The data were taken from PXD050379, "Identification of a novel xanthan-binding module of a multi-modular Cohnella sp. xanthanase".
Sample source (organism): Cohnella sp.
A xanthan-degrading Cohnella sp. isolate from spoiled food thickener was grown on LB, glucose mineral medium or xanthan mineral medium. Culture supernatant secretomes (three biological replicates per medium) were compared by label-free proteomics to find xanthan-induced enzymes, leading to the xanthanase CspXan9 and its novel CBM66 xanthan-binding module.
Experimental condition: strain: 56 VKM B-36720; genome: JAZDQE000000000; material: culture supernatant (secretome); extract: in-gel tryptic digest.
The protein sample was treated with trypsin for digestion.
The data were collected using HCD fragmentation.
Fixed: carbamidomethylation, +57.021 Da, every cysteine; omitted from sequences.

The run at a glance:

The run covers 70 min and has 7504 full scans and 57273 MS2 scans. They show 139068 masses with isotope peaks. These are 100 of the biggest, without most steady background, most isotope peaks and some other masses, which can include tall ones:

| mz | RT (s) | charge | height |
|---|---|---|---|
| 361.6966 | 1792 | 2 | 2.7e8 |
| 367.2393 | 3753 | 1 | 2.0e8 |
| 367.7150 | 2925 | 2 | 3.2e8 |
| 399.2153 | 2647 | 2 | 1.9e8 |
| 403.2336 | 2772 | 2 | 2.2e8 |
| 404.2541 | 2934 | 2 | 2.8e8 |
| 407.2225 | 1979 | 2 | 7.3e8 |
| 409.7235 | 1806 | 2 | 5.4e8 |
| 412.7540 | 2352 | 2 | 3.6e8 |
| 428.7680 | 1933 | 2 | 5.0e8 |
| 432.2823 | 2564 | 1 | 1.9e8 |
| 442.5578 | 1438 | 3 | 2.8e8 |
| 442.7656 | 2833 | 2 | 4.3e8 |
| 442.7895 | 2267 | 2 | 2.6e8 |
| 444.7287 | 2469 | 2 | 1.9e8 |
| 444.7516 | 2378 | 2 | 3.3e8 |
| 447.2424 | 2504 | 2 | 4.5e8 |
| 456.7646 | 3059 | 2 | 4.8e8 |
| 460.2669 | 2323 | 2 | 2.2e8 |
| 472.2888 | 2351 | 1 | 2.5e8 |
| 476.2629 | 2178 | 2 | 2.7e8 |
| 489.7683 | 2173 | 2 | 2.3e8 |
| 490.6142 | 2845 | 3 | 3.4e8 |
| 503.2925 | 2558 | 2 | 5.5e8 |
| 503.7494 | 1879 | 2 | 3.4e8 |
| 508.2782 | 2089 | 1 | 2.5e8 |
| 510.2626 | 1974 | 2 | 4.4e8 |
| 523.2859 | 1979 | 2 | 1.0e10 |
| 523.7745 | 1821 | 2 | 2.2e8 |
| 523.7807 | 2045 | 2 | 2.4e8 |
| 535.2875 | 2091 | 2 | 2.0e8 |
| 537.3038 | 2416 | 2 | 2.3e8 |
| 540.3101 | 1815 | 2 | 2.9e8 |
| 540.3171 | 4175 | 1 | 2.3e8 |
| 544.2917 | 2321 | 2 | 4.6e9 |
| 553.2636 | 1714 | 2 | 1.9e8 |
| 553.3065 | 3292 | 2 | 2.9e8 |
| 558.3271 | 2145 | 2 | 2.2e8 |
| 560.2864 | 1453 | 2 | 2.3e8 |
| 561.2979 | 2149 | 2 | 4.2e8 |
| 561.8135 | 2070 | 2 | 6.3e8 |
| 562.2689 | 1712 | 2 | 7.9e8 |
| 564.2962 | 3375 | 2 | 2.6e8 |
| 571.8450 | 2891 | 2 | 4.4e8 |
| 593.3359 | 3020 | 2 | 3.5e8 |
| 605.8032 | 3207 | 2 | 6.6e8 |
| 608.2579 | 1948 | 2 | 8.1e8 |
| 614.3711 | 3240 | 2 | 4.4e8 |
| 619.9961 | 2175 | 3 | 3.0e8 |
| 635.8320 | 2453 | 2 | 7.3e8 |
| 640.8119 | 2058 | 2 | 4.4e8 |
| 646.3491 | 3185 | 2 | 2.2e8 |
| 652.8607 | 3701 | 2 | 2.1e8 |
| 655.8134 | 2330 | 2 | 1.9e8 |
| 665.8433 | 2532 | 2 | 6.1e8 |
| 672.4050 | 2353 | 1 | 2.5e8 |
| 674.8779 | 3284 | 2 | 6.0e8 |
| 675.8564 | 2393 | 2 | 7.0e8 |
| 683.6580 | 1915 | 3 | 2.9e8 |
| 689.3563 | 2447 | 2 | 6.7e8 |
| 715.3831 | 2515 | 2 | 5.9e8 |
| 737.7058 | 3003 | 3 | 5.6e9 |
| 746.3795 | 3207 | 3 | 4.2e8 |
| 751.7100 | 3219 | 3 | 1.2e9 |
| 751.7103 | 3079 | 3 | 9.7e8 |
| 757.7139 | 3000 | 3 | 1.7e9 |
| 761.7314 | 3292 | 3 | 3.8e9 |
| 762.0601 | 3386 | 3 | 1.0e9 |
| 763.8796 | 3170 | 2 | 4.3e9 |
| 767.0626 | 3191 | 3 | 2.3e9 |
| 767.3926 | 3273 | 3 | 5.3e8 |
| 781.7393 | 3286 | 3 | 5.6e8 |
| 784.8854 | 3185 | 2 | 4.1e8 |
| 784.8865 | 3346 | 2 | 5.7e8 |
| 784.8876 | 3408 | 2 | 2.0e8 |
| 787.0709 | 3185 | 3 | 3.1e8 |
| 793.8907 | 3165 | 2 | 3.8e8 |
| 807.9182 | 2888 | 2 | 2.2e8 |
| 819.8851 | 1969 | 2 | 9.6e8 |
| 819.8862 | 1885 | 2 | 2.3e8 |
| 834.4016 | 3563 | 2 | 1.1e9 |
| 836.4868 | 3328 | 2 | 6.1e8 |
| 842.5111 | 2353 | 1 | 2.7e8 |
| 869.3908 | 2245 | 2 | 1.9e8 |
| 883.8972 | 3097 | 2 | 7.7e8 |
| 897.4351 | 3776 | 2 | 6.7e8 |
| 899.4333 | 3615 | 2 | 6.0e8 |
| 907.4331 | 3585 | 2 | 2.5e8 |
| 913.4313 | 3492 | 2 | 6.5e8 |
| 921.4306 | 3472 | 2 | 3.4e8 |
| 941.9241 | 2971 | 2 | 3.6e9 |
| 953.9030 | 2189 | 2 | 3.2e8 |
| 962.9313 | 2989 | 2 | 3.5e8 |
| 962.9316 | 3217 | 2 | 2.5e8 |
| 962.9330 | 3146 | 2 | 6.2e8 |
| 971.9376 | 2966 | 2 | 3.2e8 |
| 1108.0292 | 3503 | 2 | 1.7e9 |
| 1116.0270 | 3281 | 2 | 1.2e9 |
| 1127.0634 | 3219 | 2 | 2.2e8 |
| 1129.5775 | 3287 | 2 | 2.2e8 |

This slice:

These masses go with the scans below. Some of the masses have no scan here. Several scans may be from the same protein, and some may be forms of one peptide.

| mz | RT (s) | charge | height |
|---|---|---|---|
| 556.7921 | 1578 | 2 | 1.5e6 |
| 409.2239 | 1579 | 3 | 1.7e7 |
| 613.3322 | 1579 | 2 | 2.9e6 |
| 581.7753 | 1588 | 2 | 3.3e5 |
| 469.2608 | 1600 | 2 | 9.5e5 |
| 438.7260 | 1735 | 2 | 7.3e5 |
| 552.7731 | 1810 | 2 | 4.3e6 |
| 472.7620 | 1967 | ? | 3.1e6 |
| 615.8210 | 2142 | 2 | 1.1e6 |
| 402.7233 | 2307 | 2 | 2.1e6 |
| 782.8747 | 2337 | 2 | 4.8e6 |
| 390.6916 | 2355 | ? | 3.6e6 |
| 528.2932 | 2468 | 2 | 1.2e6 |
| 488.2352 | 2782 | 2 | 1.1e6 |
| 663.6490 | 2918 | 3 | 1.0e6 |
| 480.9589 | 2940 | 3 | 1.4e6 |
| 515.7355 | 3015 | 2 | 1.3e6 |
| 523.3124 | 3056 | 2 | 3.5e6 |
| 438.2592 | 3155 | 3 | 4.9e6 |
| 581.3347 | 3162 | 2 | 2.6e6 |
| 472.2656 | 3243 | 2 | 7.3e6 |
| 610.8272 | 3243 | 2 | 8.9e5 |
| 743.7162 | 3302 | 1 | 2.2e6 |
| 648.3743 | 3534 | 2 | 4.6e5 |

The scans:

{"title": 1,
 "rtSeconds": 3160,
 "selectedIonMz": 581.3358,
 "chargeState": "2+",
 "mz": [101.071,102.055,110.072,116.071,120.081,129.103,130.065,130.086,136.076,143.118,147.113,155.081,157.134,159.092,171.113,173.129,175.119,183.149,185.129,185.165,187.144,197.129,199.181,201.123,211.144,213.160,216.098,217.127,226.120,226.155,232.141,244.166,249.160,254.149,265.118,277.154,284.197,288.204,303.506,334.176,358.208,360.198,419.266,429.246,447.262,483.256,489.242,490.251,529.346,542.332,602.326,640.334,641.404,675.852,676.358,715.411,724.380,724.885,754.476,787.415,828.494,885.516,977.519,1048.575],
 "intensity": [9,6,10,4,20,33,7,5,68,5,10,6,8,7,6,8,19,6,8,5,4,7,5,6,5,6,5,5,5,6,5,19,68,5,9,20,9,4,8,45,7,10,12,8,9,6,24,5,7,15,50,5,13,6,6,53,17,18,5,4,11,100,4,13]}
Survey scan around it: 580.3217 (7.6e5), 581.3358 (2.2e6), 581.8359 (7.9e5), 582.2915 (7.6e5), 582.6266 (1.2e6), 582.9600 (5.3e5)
Sequence: LYGLLLEQGR
Match confidence: 0.99
Protein: Response regulator (KB449_19595, A0ABT6TKD5, Cohnella hashimotonis)
Assigned peaks: [(175.119, "y_1"), (232.141, "y_2"), (360.198, "y_3"), (489.242, "y_4"), (602.326, "y_5"), (715.411, "y_6"), (358.208, "y_6^2"), (828.494, "y_7"), (885.516, "y_8"), (1048.575, "y_9"), (277.154, "b_2"), (334.176, "b_3"), (447.262, "b_4"), (429.246, "b_4-H2O"), (542.332, "b_5-H2O"), (249.160, "a_2"), (419.266, "a_4"), (143.118, "internal GL-CO"), (171.113, "internal GL"), (284.197, "internal GLL"), (101.071, "immonium Q"), (102.055, "immonium E"), (136.076, "immonium Y")]

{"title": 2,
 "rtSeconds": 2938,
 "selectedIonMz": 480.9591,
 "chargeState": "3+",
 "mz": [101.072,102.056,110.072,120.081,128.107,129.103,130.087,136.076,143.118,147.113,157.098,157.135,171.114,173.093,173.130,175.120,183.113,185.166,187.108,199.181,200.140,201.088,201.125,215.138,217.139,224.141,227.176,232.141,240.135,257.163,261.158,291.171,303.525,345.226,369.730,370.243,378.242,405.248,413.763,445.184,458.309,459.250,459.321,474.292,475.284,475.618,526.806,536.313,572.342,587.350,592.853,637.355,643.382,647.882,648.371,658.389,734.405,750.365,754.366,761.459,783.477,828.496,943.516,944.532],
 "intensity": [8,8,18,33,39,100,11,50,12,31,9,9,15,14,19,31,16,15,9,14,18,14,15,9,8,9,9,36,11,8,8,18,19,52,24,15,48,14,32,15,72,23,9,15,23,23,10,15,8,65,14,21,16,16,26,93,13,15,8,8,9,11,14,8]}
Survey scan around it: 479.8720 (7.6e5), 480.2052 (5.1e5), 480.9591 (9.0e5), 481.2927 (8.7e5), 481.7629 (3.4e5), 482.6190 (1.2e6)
Sequence: KQLKDGIAELLGR
Match confidence: 0.99
Protein: Asp23/Gls24 family envelope stress response protein (KB449_15605, A0ABT6TJD5, Cohnella hashimotonis)
Assigned peaks: [(175.120, "y_1"), (232.141, "y_2"), (345.226, "y_3"), (458.309, "y_4"), (587.350, "y_5"), (658.389, "y_6"), (828.496, "y_8"), (943.516, "y_9"), (536.313, "y_10^2"), (592.853, "y_11^2"), (257.163, "b_2"), (370.243, "b_3"), (783.477, "b_7"), (647.882, "y_12-H2O^2"), (648.371, "y_12-NH3^2"), (240.135, "b_2-NH3"), (475.284, "p-NH3^3"), (101.072, "immonium Q"), (102.056, "immonium E"), (475.618, "p-NH3^3 13C")]

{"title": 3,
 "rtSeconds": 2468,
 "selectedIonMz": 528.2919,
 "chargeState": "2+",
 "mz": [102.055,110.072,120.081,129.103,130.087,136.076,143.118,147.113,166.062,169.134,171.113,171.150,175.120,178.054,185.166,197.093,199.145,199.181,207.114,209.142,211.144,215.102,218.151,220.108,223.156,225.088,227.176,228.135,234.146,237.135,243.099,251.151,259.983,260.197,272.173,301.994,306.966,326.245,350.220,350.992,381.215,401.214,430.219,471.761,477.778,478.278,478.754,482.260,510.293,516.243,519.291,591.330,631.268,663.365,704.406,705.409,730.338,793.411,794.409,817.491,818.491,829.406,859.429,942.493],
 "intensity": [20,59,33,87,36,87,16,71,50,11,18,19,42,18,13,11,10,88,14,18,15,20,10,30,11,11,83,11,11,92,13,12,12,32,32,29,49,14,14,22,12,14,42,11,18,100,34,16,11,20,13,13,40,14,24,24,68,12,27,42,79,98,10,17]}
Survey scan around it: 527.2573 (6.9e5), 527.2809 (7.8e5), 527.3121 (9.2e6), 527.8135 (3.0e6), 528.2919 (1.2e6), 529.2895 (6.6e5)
Sequence: ILVVDDEPR
Match confidence: 0.99
Protein: Response regulator (KB449_19595, A0ABT6TKD5, Cohnella hashimotonis)
Assigned peaks: [(175.120, "y_1"), (272.173, "y_2"), (401.214, "y_3"), (516.243, "y_4"), (631.268, "y_5"), (730.338, "y_6"), (829.406, "y_7"), (942.493, "y_8"), (227.176, "b_2"), (326.245, "b_3"), (199.181, "a_2"), (519.291, "p-H2O^2"), (102.055, "immonium E")]

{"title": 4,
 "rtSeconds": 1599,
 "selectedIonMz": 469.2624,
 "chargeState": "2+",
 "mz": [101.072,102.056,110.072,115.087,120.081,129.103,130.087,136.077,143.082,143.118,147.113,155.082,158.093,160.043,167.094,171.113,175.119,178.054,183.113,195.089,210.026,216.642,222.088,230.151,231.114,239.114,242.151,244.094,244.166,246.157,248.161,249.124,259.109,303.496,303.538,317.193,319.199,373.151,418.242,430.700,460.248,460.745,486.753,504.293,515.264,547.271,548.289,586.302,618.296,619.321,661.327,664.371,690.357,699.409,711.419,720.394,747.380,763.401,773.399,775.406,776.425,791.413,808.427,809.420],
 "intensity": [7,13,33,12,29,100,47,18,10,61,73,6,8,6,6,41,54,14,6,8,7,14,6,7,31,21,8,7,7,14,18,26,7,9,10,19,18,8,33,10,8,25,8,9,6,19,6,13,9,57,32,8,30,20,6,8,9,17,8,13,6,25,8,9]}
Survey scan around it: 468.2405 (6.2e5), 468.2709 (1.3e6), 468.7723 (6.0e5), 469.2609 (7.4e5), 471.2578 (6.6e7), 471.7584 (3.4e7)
Sequence: RYAIDATK
Match confidence: 0.98
Protein: dTDP-glucose 4,6-dehydratase (rfbB, A0ABT6TTV1, Cohnella hashimotonis)
Assigned peaks: [(147.113, "y_1"), (248.161, "y_2"), (319.199, "y_3"), (504.293, "b_4"), (619.321, "b_5"), (690.357, "b_6"), (791.413, "b_7"), (129.103, "y_1-H2O"), (130.087, "y_1-NH3"), (230.151, "y_2-H2O"), (763.401, "y_7-H2O"), (773.399, "b_7-H2O"), (460.248, "p-H2O^2"), (460.745, "p-NH3^2"), (136.077, "immonium Y")]

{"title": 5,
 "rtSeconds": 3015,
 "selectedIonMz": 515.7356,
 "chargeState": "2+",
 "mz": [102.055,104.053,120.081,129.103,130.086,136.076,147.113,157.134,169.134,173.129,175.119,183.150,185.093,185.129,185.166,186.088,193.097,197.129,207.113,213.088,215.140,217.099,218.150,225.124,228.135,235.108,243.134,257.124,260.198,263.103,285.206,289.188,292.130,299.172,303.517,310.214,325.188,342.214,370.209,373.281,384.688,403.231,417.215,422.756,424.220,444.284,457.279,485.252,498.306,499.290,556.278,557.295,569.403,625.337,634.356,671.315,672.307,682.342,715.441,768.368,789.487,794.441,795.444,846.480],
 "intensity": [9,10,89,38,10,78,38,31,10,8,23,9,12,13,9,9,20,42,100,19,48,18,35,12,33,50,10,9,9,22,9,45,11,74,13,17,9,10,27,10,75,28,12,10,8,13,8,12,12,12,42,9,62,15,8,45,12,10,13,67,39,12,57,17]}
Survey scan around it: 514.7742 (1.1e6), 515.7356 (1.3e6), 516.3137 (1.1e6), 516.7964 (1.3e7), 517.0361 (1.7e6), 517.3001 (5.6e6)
Sequence: FDPDAYFR
Match confidence: 0.98
Protein: Response regulator (KB449_19595, A0ABT6TKD5, Cohnella hashimotonis)
Assigned peaks: [(175.119, "y_1"), (485.252, "y_3"), (671.315, "y_5"), (768.368, "y_6"), (384.688, "y_6^2"), (263.103, "b_2"), (235.108, "a_2"), (120.081, "immonium F"), (136.076, "immonium Y")]

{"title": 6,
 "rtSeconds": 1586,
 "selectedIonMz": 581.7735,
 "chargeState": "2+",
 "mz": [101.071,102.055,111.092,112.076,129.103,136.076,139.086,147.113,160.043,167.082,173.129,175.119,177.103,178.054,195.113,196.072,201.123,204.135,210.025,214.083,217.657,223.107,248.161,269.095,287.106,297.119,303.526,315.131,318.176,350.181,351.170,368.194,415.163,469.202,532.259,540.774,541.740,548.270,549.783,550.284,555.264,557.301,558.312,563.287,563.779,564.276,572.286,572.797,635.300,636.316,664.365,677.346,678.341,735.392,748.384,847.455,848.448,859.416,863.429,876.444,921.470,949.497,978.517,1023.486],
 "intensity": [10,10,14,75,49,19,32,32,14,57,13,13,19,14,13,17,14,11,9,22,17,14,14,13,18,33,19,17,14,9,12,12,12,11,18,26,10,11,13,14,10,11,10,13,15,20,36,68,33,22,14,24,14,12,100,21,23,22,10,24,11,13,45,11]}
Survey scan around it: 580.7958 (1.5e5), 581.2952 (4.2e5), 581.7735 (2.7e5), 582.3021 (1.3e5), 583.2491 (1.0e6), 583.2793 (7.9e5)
Sequence: [+42.0106]-PM[+15.9949]QLSTENGK
Match confidence: 0.99
Protein: Asp23/Gls24 family envelope stress response protein (KB449_15605, A0ABT6TJD5, Cohnella hashimotonis)
Assigned peaks: [(147.113, "y_1"), (204.135, "y_2"), (318.176, "y_3"), (548.270, "y_5"), (635.300, "y_6"), (748.384, "y_7"), (876.444, "y_8"), (1023.486, "y_9"), (287.106, "b_2"), (415.163, "b_3"), (129.103, "y_1-H2O"), (859.416, "y_8-NH3"), (223.107, "b_2-CH4SO"), (269.095, "b_2-H2O"), (112.076, "a_1"), (101.071, "immonium Q"), (102.055, "immonium E")]

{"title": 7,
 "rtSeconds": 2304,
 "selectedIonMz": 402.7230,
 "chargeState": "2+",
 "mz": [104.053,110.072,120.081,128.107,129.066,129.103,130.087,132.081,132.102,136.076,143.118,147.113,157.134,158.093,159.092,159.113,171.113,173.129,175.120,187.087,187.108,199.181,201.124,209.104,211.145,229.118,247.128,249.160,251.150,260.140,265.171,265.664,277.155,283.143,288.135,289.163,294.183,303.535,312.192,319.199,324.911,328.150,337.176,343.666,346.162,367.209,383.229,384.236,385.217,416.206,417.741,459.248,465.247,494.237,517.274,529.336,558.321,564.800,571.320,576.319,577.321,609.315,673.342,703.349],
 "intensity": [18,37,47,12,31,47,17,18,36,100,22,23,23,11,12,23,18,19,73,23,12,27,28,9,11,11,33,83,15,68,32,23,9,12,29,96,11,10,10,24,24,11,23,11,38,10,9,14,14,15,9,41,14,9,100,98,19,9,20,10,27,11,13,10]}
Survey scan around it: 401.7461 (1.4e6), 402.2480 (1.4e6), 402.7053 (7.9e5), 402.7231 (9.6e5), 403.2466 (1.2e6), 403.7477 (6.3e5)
Sequence: AHHLVDL
Match confidence: 0.95
Protein: DUF370 domain-containing protein (KB449_31265, A0ABT6TRI3, Cohnella hashimotonis)
Assigned peaks: [(132.102, "y_1"), (247.128, "y_2"), (367.209, "y_6^2"), (209.104, "b_2"), (346.162, "b_3"), (459.248, "b_4"), (558.321, "b_5"), (673.342, "b_6"), (337.176, "b_6^2"), (229.118, "y_2-H2O"), (328.150, "b_3-H2O"), (110.072, "immonium H")]

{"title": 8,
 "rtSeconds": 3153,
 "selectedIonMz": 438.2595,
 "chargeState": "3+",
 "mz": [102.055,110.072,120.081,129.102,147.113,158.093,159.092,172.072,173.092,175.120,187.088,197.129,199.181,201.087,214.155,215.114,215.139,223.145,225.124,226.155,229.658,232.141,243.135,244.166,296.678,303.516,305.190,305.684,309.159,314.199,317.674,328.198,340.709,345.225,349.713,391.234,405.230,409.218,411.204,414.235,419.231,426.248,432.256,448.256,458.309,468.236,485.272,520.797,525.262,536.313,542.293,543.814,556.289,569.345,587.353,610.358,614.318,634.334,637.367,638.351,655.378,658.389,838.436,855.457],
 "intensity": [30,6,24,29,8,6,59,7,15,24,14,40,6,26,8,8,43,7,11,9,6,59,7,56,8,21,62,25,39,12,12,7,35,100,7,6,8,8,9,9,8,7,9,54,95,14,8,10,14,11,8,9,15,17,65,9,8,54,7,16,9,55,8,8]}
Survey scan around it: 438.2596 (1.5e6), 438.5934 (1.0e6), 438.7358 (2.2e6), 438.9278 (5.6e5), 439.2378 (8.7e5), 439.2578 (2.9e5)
Relative to scan 2, the neutral mass is about 128.10 Da lighter. The peaks in common include that scan's y_1, y_2, y_3, y_4, y_5, y_6 and y_10^2. Moved by the same mass: scan 2's b_7 to 655.378 (b_6 here).
Sequence: QLKDGIAELLGR
Match confidence: 0.99
Protein: Asp23/Gls24 family envelope stress response protein (KB449_15605, A0ABT6TJD5, Cohnella hashimotonis)
Assigned peaks: [(175.120, "y_1"), (232.141, "y_2"), (345.225, "y_3"), (458.309, "y_4"), (229.658, "y_4^2"), (587.353, "y_5"), (658.389, "y_6"), (536.313, "y_10^2"), (485.272, "b_4"), (542.293, "b_5"), (655.378, "b_6"), (855.457, "b_8"), (158.093, "y_1-NH3"), (215.114, "y_2-NH3"), (569.345, "y_5-H2O"), (225.124, "b_2-NH3"), (525.262, "b_5-NH3"), (637.367, "b_6-H2O"), (638.351, "b_6-NH3"), (838.436, "b_8-NH3"), (419.231, "b_8-H2O^2"), (214.155, "a_2"), (432.256, "p-H2O^3"), (173.092, "internal AE-CO"), (201.087, "internal AE"), (215.139, "internal EL-CO"), (243.135, "internal EL"), (414.235, "internal LKDG"), (102.055, "immonium E")]

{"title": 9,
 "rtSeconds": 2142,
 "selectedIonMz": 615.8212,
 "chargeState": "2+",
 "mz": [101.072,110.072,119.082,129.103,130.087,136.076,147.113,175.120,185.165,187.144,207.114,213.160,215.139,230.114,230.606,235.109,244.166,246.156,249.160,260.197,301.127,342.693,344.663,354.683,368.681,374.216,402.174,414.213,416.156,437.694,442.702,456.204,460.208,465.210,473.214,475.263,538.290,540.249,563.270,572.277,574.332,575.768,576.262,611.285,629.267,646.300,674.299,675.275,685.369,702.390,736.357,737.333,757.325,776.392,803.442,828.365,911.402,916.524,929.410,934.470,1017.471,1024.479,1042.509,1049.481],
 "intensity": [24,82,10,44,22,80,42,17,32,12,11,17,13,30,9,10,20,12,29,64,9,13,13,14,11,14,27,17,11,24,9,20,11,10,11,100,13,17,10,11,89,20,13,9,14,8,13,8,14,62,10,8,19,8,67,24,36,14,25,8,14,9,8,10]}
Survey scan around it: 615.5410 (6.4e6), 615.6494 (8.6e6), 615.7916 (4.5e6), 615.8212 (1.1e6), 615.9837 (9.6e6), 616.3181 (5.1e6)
Sequence: IVETIGEEDPK at M+1
Match confidence: 0.55
Next best: none of these [0.45]
Protein: DUF370 domain-containing protein (KB449_31265, A0ABT6TRI3, Cohnella hashimotonis), if the peptide is right
Assigned peaks: [(147.113, "y_1"), (244.166, "y_2"), (674.299, "y_6"), (1017.471, "y_9"), (213.160, "b_2"), (129.103, "y_1-H2O"), (130.087, "y_1-NH3"), (185.165, "a_2")]

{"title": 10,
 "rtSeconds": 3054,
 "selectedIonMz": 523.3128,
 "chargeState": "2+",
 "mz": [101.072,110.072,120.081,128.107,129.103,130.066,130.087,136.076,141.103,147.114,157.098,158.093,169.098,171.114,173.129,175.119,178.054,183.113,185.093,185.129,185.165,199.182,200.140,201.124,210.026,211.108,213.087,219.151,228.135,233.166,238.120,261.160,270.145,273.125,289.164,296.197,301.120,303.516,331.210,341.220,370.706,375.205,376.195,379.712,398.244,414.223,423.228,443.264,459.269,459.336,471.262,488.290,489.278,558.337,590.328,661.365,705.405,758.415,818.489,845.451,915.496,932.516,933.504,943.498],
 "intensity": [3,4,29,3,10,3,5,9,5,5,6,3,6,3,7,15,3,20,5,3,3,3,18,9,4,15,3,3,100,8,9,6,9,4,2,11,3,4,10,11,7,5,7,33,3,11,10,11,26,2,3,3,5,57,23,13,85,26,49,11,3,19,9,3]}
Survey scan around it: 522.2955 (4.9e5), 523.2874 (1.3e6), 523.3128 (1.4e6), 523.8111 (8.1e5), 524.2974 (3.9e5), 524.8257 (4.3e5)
Sequence: LNIFVQGVR
Match confidence: 0.99
Protein: Asp23/Gls24 family envelope stress response protein (KB449_15605, A0ABT6TJD5, Cohnella hashimotonis)
Assigned peaks: [(175.119, "y_1"), (331.210, "y_3"), (459.269, "y_4"), (558.337, "y_5"), (705.405, "y_6"), (818.489, "y_7"), (228.135, "b_2"), (341.220, "b_3"), (488.290, "b_4"), (158.093, "y_1-NH3"), (211.108, "b_2-NH3"), (471.262, "b_4-NH3"), (200.140, "a_2"), (129.103, "internal GV-CO"), (157.098, "internal GV"), (233.166, "internal IF-CO"), (261.160, "internal IF"), (375.205, "internal NIF"), (101.072, "immonium Q"), (120.081, "immonium F")]
Probably co-isolated: LSSPATLNSR, charge 2, m/z 523.29; its peaks: b_2 201.124, y_3 376.195, y_4 489.278, y_5 590.328, y_6 661.365, y_7 758.415, y_8 845.451

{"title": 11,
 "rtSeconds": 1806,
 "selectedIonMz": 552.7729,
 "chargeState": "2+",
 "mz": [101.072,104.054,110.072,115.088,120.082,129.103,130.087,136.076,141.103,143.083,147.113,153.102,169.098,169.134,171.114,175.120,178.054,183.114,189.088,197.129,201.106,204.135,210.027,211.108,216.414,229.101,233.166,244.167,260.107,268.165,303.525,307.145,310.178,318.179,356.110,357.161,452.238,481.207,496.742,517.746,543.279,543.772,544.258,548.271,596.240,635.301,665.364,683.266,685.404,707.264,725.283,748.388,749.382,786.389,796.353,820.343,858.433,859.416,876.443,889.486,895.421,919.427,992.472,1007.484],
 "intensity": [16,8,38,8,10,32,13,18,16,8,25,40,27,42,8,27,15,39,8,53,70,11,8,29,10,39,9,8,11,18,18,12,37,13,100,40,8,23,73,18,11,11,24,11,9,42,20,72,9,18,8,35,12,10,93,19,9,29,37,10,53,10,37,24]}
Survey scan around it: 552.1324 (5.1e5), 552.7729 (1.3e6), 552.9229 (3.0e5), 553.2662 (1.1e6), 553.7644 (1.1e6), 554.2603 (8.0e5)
Relative to scan 6, the neutral mass is about 58.00 Da lighter. Recurring here: that scan's y_1, y_2, y_3, y_5, y_6, y_7 and y_8. Shifted by that mass: scan 6's b_2 to 229.101, b_3 to 357.161.
Sequence: PMQLSTENGK
Match confidence: 0.99
Protein: Asp23/Gls24 family envelope stress response protein (KB449_15605, A0ABT6TJD5, Cohnella hashimotonis)
Assigned peaks: [(147.113, "y_1"), (204.135, "y_2"), (318.179, "y_3"), (548.271, "y_5"), (635.301, "y_6"), (748.388, "y_7"), (876.443, "y_8"), (1007.484, "y_9"), (229.101, "b_2"), (357.161, "b_3"), (129.103, "y_1-H2O"), (130.087, "y_1-NH3"), (858.433, "y_8-H2O"), (859.416, "y_8-NH3"), (452.238, "b_4-H2O"), (201.106, "a_2"), (543.772, "p-H2O^2"), (544.258, "p-NH3^2"), (101.072, "immonium Q"), (104.054, "immonium M")]

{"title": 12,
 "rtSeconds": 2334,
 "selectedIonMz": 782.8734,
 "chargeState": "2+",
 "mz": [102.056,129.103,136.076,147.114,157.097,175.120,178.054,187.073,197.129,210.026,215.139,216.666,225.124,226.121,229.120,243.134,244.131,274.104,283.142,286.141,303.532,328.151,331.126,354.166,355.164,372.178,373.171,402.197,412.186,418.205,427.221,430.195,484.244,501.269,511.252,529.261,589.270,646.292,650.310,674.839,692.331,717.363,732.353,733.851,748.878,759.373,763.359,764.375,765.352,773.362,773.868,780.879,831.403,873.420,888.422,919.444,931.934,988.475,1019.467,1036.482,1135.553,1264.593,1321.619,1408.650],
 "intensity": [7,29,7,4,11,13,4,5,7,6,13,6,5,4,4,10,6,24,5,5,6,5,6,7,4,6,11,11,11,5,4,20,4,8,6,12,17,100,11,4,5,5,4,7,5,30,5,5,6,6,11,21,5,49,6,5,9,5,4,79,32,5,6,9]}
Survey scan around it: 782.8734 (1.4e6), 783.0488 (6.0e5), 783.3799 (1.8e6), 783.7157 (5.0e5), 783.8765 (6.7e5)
Sequence: GVSGEVYNIGGNNER
Match confidence: 0.99
Protein: dTDP-glucose 4,6-dehydratase (rfbB, A0ABT6TTV1, Cohnella hashimotonis)
Assigned peaks: [(175.120, "y_1"), (418.205, "y_3"), (589.270, "y_5"), (646.292, "y_6"), (759.373, "y_7"), (873.420, "y_8"), (1036.482, "y_9"), (1135.553, "y_10"), (1264.593, "y_11"), (1321.619, "y_12"), (1408.650, "y_13"), (157.097, "b_2"), (244.131, "b_3"), (430.195, "b_5"), (529.261, "b_6"), (692.331, "b_7"), (919.444, "b_9"), (1019.467, "y_9-NH3"), (226.121, "b_3-H2O"), (283.142, "b_4-H2O"), (412.186, "b_5-H2O"), (511.252, "b_6-H2O"), (129.103, "a_2"), (402.197, "a_5"), (501.269, "a_6"), (773.868, "p-H2O^2"), (187.073, "internal GE"), (229.120, "internal EV"), (274.104, "internal SGE"), (286.141, "internal GEV"), (373.171, "internal VSGE"), (102.056, "immonium E"), (136.076, "immonium Y")]

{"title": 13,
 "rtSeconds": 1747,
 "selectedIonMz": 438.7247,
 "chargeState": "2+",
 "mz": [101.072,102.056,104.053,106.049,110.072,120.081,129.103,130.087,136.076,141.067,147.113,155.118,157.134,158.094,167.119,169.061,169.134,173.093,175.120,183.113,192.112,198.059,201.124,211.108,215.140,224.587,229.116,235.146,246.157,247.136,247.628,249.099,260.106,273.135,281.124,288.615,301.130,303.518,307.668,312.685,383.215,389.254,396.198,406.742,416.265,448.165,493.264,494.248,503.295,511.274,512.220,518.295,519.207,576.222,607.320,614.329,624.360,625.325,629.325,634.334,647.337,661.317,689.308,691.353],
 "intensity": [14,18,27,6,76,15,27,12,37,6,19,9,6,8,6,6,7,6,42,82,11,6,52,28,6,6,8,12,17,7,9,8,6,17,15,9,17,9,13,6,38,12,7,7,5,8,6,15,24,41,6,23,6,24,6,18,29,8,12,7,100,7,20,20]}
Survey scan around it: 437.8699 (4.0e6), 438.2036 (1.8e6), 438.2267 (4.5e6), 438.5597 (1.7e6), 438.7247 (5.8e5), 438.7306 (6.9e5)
Sequence: ANGMSLQR
Match confidence: 0.90
Protein: Response regulator (KB449_19595, A0ABT6TKD5, Cohnella hashimotonis)
Assigned peaks: [(175.120, "y_1"), (416.265, "y_3"), (503.295, "y_4"), (634.334, "y_5"), (691.353, "y_6"), (169.061, "b_2-NH3"), (158.094, "a_2"), (101.072, "immonium Q"), (104.053, "immonium M")]

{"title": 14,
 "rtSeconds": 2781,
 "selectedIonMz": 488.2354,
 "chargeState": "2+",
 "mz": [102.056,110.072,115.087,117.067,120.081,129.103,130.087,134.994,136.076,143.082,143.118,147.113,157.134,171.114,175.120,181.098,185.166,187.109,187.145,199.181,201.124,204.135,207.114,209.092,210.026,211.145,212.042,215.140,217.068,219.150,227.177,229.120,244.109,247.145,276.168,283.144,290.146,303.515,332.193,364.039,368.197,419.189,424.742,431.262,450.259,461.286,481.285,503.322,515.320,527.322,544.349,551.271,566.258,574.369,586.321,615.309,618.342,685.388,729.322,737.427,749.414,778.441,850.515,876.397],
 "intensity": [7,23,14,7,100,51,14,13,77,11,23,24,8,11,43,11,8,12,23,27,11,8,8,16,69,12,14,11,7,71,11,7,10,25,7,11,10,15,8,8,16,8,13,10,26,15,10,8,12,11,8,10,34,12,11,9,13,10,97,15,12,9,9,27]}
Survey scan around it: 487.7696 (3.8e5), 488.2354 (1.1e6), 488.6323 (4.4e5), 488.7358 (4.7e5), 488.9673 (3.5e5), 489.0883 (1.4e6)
Sequence: VFYFEDR
Match confidence: 0.99
Protein: Response regulator (KB449_19595, A0ABT6TKD5, Cohnella hashimotonis)
Assigned peaks: [(175.120, "y_1"), (290.146, "y_2"), (419.189, "y_3"), (566.258, "y_4"), (729.322, "y_5"), (876.397, "y_6"), (247.145, "b_2"), (219.150, "a_2"), (102.056, "immonium E"), (120.081, "immonium F"), (136.076, "immonium Y")]
Probably co-isolated: KEGSLAVYAIVGQK, charge 3, m/z 488.28; its peaks: y_1 147.113, y_3 332.193, y_4 431.262, y_5 544.349, b_6 586.321, b_7 685.388

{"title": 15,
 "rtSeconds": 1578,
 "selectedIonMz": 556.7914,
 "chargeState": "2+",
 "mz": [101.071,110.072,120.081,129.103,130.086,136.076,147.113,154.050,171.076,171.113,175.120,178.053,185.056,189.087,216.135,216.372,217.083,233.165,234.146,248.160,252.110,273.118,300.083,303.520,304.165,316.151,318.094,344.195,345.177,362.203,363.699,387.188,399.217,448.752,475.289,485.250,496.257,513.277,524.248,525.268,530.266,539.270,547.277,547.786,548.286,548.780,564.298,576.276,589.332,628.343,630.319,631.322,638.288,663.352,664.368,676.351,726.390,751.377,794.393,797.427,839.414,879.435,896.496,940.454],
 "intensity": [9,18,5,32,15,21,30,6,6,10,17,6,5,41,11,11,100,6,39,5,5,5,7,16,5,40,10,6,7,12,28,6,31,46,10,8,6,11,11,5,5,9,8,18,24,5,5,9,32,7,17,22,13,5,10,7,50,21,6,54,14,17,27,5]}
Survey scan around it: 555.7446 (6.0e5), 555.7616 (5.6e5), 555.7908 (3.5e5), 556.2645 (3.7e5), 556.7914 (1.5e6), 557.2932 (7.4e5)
Sequence: SEVAHNIQSK
Match confidence: 0.99
Protein: Asp23/Gls24 family envelope stress response protein (KB449_15605, A0ABT6TJD5, Cohnella hashimotonis)
Assigned peaks: [(147.113, "y_1"), (234.146, "y_2"), (362.203, "y_3"), (475.289, "y_4"), (589.332, "y_5"), (726.390, "y_6"), (363.699, "y_6^2"), (797.427, "y_7"), (399.217, "y_7^2"), (896.496, "y_8"), (448.752, "y_8^2"), (513.277, "y_9^2"), (217.083, "b_2"), (316.151, "b_3"), (387.188, "b_4"), (524.248, "b_5"), (638.288, "b_6"), (751.377, "b_7"), (879.435, "b_8"), (129.103, "y_1-H2O"), (130.086, "y_1-NH3"), (216.135, "y_2-H2O"), (344.195, "y_3-H2O"), (345.177, "y_3-NH3"), (189.087, "a_2"), (547.786, "p-H2O^2"), (171.113, "internal VA"), (252.110, "internal HN"), (101.071, "immonium Q"), (110.072, "immonium H"), (548.286, "p-H2O^2 13C")]

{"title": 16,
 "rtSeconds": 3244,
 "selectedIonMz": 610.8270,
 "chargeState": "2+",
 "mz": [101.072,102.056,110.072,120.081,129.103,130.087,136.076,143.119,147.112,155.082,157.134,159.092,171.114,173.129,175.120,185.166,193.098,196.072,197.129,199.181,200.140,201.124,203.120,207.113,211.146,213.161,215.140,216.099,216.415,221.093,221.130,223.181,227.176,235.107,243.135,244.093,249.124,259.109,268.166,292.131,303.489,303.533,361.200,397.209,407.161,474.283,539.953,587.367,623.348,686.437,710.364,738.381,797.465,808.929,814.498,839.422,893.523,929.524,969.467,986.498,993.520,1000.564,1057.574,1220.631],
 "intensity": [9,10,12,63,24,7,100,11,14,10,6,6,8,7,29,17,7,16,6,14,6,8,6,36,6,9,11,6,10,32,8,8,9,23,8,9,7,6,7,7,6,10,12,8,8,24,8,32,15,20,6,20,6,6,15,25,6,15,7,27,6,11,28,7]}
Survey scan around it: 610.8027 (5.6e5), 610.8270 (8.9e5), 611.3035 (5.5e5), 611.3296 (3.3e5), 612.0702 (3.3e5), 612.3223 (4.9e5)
Sequence: YGADQVLLWR
Match confidence: 0.99
Protein: 2,3-bisphosphoglycerate-dependent phosphoglycerate mutase (gpmA, A0ABT6TEP4, Cohnella hashimotonis)
Assigned peaks: [(175.120, "y_1"), (361.200, "y_2"), (474.283, "y_3"), (587.367, "y_4"), (686.437, "y_5"), (814.498, "y_6"), (929.524, "y_7"), (1000.564, "y_8"), (1057.574, "y_9"), (221.093, "b_2"), (292.131, "b_3"), (407.161, "b_4"), (797.465, "y_6-NH3"), (193.098, "a_2"), (244.093, "internal GAD"), (101.072, "immonium Q"), (136.076, "immonium Y"), (159.092, "immonium W")]

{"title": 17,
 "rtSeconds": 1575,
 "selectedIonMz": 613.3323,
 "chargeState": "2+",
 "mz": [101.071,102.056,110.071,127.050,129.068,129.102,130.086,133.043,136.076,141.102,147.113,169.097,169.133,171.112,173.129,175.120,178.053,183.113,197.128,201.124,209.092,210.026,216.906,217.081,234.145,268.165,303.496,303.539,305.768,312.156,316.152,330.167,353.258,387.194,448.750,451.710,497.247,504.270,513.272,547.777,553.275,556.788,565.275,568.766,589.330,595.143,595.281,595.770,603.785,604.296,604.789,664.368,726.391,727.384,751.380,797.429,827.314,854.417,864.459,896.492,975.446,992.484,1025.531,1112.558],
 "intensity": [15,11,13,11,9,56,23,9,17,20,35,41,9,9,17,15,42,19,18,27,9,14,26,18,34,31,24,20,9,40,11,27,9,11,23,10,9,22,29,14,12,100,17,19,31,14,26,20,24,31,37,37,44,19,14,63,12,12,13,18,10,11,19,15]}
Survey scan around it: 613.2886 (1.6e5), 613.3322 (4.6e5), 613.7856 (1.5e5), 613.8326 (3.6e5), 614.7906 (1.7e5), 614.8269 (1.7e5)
Compared with scan 15, the neutral mass is about 113.08 Da heavier. The two peak together, so the shorter may have broken off the longer in the ion source. The peaks in common include scan 15's y_1, y_2, y_5, y_6, y_7, y_8, y_8^2 and y_9^2. Moved by the same mass: scan 15's b_2 to 330.167 (b_3 here), b_6 to 751.380 (b_7 here), b_7 to 864.459 (b_8 here).
Sequence: ISEVAHNIQSK
Match confidence: 0.99
Protein: Asp23/Gls24 family envelope stress response protein (KB449_15605, A0ABT6TJD5, Cohnella hashimotonis)
Assigned peaks: [(147.113, "y_1"), (234.145, "y_2"), (589.330, "y_5"), (726.391, "y_6"), (797.429, "y_7"), (896.492, "y_8"), (448.750, "y_8^2"), (1025.531, "y_9"), (513.272, "y_9^2"), (1112.558, "y_10"), (556.788, "y_10^2"), (201.124, "b_2"), (330.167, "b_3"), (751.380, "b_7"), (864.459, "b_8"), (129.102, "y_1-H2O"), (130.086, "y_1-NH3"), (504.270, "y_9-H2O^2"), (547.777, "y_10-H2O^2"), (183.113, "b_2-H2O"), (312.156, "b_3-H2O"), (173.129, "a_2"), (171.112, "internal VA"), (217.081, "internal SE"), (316.152, "internal SEV"), (101.071, "immonium Q"), (102.056, "immonium E"), (110.071, "immonium H")]

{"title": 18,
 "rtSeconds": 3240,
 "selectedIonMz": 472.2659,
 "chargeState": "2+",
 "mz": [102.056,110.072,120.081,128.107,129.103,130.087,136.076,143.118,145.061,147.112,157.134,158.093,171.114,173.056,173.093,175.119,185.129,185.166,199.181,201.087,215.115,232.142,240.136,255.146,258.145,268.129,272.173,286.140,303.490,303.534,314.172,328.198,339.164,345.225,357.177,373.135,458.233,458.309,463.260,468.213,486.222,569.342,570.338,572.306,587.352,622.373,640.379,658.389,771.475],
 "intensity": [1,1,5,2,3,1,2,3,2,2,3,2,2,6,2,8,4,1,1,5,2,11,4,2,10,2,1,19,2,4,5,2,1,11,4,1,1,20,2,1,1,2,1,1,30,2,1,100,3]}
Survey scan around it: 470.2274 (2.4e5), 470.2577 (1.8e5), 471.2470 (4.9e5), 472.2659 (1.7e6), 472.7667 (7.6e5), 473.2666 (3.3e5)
Against scan 8, this peptide measures about 369.24 Da lighter. The peaks in common include scan 8's y_1, y_2, y_3, y_4, y_5 and y_6. Shifted by that mass: scan 8's b_5 to 173.056 (b_2 here), b_6 to 286.140 (b_3 here), b_8 to 486.222 (b_5 here).
Sequence: DGIAELLGR
Match confidence: 0.99
Protein: Asp23/Gls24 family envelope stress response protein (KB449_15605, A0ABT6TJD5, Cohnella hashimotonis)
Assigned peaks: [(175.119, "y_1"), (232.142, "y_2"), (345.225, "y_3"), (458.309, "y_4"), (587.352, "y_5"), (658.389, "y_6"), (771.475, "y_7"), (173.056, "b_2"), (286.140, "b_3"), (357.177, "b_4"), (486.222, "b_5"), (158.093, "y_1-NH3"), (215.115, "y_2-NH3"), (328.198, "y_3-NH3"), (569.342, "y_5-H2O"), (640.379, "y_6-H2O"), (268.129, "b_3-H2O"), (339.164, "b_4-H2O"), (468.213, "b_5-H2O"), (145.061, "a_2"), (258.145, "a_3"), (463.260, "p-H2O^2"), (143.118, "internal GI-CO"), (157.134, "internal IA-CO"), (171.114, "internal GI"), (173.093, "internal AE-CO"), (185.129, "internal IA"), (201.087, "internal AE"), (314.172, "internal IAE"), (102.056, "immonium E")]

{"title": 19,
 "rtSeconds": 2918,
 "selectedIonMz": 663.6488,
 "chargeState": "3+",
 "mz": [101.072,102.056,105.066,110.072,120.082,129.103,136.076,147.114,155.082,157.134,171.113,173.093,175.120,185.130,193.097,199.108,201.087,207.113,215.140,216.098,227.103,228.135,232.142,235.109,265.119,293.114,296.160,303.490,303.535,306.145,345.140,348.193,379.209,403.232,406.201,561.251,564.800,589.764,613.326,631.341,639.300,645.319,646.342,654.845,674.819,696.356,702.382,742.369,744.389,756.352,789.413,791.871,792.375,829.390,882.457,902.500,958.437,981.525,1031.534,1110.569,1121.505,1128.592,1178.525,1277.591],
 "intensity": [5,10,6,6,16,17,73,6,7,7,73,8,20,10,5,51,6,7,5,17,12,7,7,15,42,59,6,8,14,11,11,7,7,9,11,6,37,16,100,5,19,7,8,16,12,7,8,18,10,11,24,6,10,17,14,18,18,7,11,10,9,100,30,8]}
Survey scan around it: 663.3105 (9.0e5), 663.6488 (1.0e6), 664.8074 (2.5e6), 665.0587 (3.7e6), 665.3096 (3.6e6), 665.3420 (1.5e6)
Sequence: YEIAYAVGYESPEHFGR at M+1
Match confidence: 0.99
Protein: Response regulator (KB449_19595, A0ABT6TKD5, Cohnella hashimotonis)
Assigned peaks: [(175.120, "y_1"), (232.142, "y_2"), (379.209, "y_3"), (645.319, "y_5"), (742.369, "y_6"), (829.390, "y_7"), (958.437, "y_8"), (1121.505, "y_9"), (561.251, "y_9^2"), (1178.525, "y_10"), (589.764, "y_10^2"), (1277.591, "y_11"), (639.300, "y_11^2"), (674.819, "y_12^2"), (756.352, "y_13^2"), (791.871, "y_14^2"), (293.114, "b_2"), (406.201, "b_3"), (265.119, "a_2"), (228.135, "internal AVG"), (306.145, "internal AYA"), (348.193, "internal IAY"), (102.056, "immonium E"), (110.072, "immonium H"), (120.082, "immonium F"), (136.076, "immonium Y"), (792.375, "y_14^2 13C")]

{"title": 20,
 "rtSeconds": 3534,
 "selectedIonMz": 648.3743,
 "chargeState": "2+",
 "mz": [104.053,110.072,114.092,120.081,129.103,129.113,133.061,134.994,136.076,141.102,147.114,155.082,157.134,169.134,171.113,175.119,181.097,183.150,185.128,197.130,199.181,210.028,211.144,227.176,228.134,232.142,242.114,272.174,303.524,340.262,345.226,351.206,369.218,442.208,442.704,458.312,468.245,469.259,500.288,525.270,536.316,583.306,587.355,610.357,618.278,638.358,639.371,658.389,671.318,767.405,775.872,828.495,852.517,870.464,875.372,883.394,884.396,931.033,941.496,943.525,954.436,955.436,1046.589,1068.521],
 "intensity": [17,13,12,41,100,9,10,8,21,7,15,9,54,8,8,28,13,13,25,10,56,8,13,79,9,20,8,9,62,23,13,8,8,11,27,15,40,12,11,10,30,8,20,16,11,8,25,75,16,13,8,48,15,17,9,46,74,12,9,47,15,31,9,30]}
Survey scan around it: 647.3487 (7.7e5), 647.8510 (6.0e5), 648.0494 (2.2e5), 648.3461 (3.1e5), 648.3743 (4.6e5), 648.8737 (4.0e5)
Against scan 8, the neutral mass is about 17.02 Da lighter. Shared peaks include that scan's y_1, y_2, y_3, y_4, y_5, y_6 and y_10^2. Moved by the same mass: scan 8's b_4 to 468.245, b_5 to 525.270, b_6 to 638.358.
Sequence: [-17.0265]-QLKDGIAELLGR
Match confidence: 0.99
Protein: Asp23/Gls24 family envelope stress response protein (KB449_15605, A0ABT6TJD5, Cohnella hashimotonis)
Assigned peaks: [(175.119, "y_1"), (232.142, "y_2"), (345.226, "y_3"), (458.312, "y_4"), (587.355, "y_5"), (658.389, "y_6"), (828.495, "y_8"), (943.525, "y_9"), (536.316, "y_10^2"), (468.245, "b_4"), (525.270, "b_5"), (638.358, "b_6"), (1046.589, "b_10-H2O"), (197.130, "a_2"), (610.357, "a_6"), (639.371, "p-H2O^2"), (129.113, "immonium R")]

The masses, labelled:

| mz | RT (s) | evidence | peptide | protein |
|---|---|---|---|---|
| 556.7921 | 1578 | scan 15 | SEVAHNIQSK | Asp23/Gls24 family envelope stress response protein (A0ABT6TJD5) |
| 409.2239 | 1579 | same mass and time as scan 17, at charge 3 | ISEVAHNIQSK | Asp23/Gls24 family envelope stress response protein (A0ABT6TJD5) |
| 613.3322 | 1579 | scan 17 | ISEVAHNIQSK | Asp23/Gls24 family envelope stress response protein (A0ABT6TJD5) |
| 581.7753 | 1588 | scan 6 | [+42.0106]-PM[+15.9949]QLSTENGK | Asp23/Gls24 family envelope stress response protein (A0ABT6TJD5) |
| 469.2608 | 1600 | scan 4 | RYAIDATK | rfbB |
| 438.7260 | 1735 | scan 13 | ANGMSLQR | Response regulator (A0ABT6TKD5) |
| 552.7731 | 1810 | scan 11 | PMQLSTENGK | Asp23/Gls24 family envelope stress response protein (A0ABT6TJD5) |
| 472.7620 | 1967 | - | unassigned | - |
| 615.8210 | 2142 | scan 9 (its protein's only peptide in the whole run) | IVETIGEEDPK at M+1 (uncertain) | DUF370 domain-containing protein (A0ABT6TRI3), if the peptide is right (rests on one peptide) |
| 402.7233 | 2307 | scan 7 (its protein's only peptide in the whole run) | AHHLVDL | DUF370 domain-containing protein (A0ABT6TRI3) (rests on one peptide) |
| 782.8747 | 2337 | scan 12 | GVSGEVYNIGGNNER | rfbB |
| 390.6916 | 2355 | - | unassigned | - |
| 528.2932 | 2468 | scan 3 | ILVVDDEPR | Response regulator (A0ABT6TKD5) |
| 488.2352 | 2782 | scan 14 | VFYFEDR | Response regulator (A0ABT6TKD5) |
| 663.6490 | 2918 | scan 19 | YEIAYAVGYESPEHFGR at M+1 | Response regulator (A0ABT6TKD5) |
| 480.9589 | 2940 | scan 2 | KQLKDGIAELLGR | Asp23/Gls24 family envelope stress response protein (A0ABT6TJD5) |
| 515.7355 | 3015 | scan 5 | FDPDAYFR | Response regulator (A0ABT6TKD5) |
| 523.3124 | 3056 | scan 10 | LNIFVQGVR | Asp23/Gls24 family envelope stress response protein (A0ABT6TJD5) |
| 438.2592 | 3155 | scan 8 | QLKDGIAELLGR | Asp23/Gls24 family envelope stress response protein (A0ABT6TJD5) |
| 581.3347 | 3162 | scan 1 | LYGLLLEQGR | Response regulator (A0ABT6TKD5) |
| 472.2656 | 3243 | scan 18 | DGIAELLGR | Asp23/Gls24 family envelope stress response protein (A0ABT6TJD5) |
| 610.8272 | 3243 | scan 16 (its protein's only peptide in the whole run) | YGADQVLLWR | gpmA (rests on one peptide) |
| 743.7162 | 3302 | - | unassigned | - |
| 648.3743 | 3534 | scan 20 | [-17.0265]-QLKDGIAELLGR | Asp23/Gls24 family envelope stress response protein (A0ABT6TJD5) |

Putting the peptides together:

- Scans 1, 3, 5, 13, 14 and 19: 6 peptides of Response regulator (KB449_19595, A0ABT6TKD5, Cohnella hashimotonis). These scans cover residues 4-12, 314-320, 383-408 and 510-526 of its 548 residues.
- Scans 2, 6, 8, 10, 11, 15, 17, 18 and 20: 7 peptides of Asp23/Gls24 family envelope stress response protein (KB449_15605, A0ABT6TJD5, Cohnella hashimotonis). These scans cover residues 2-11, 40-52, 82-92 and 108-116 of its 119 residues.
- Scans 4 and 12: 2 peptides of dTDP-glucose 4,6-dehydratase (rfbB, A0ABT6TTV1, Cohnella hashimotonis). These scans cover residues 232-246 and 278-285 of its 338 residues.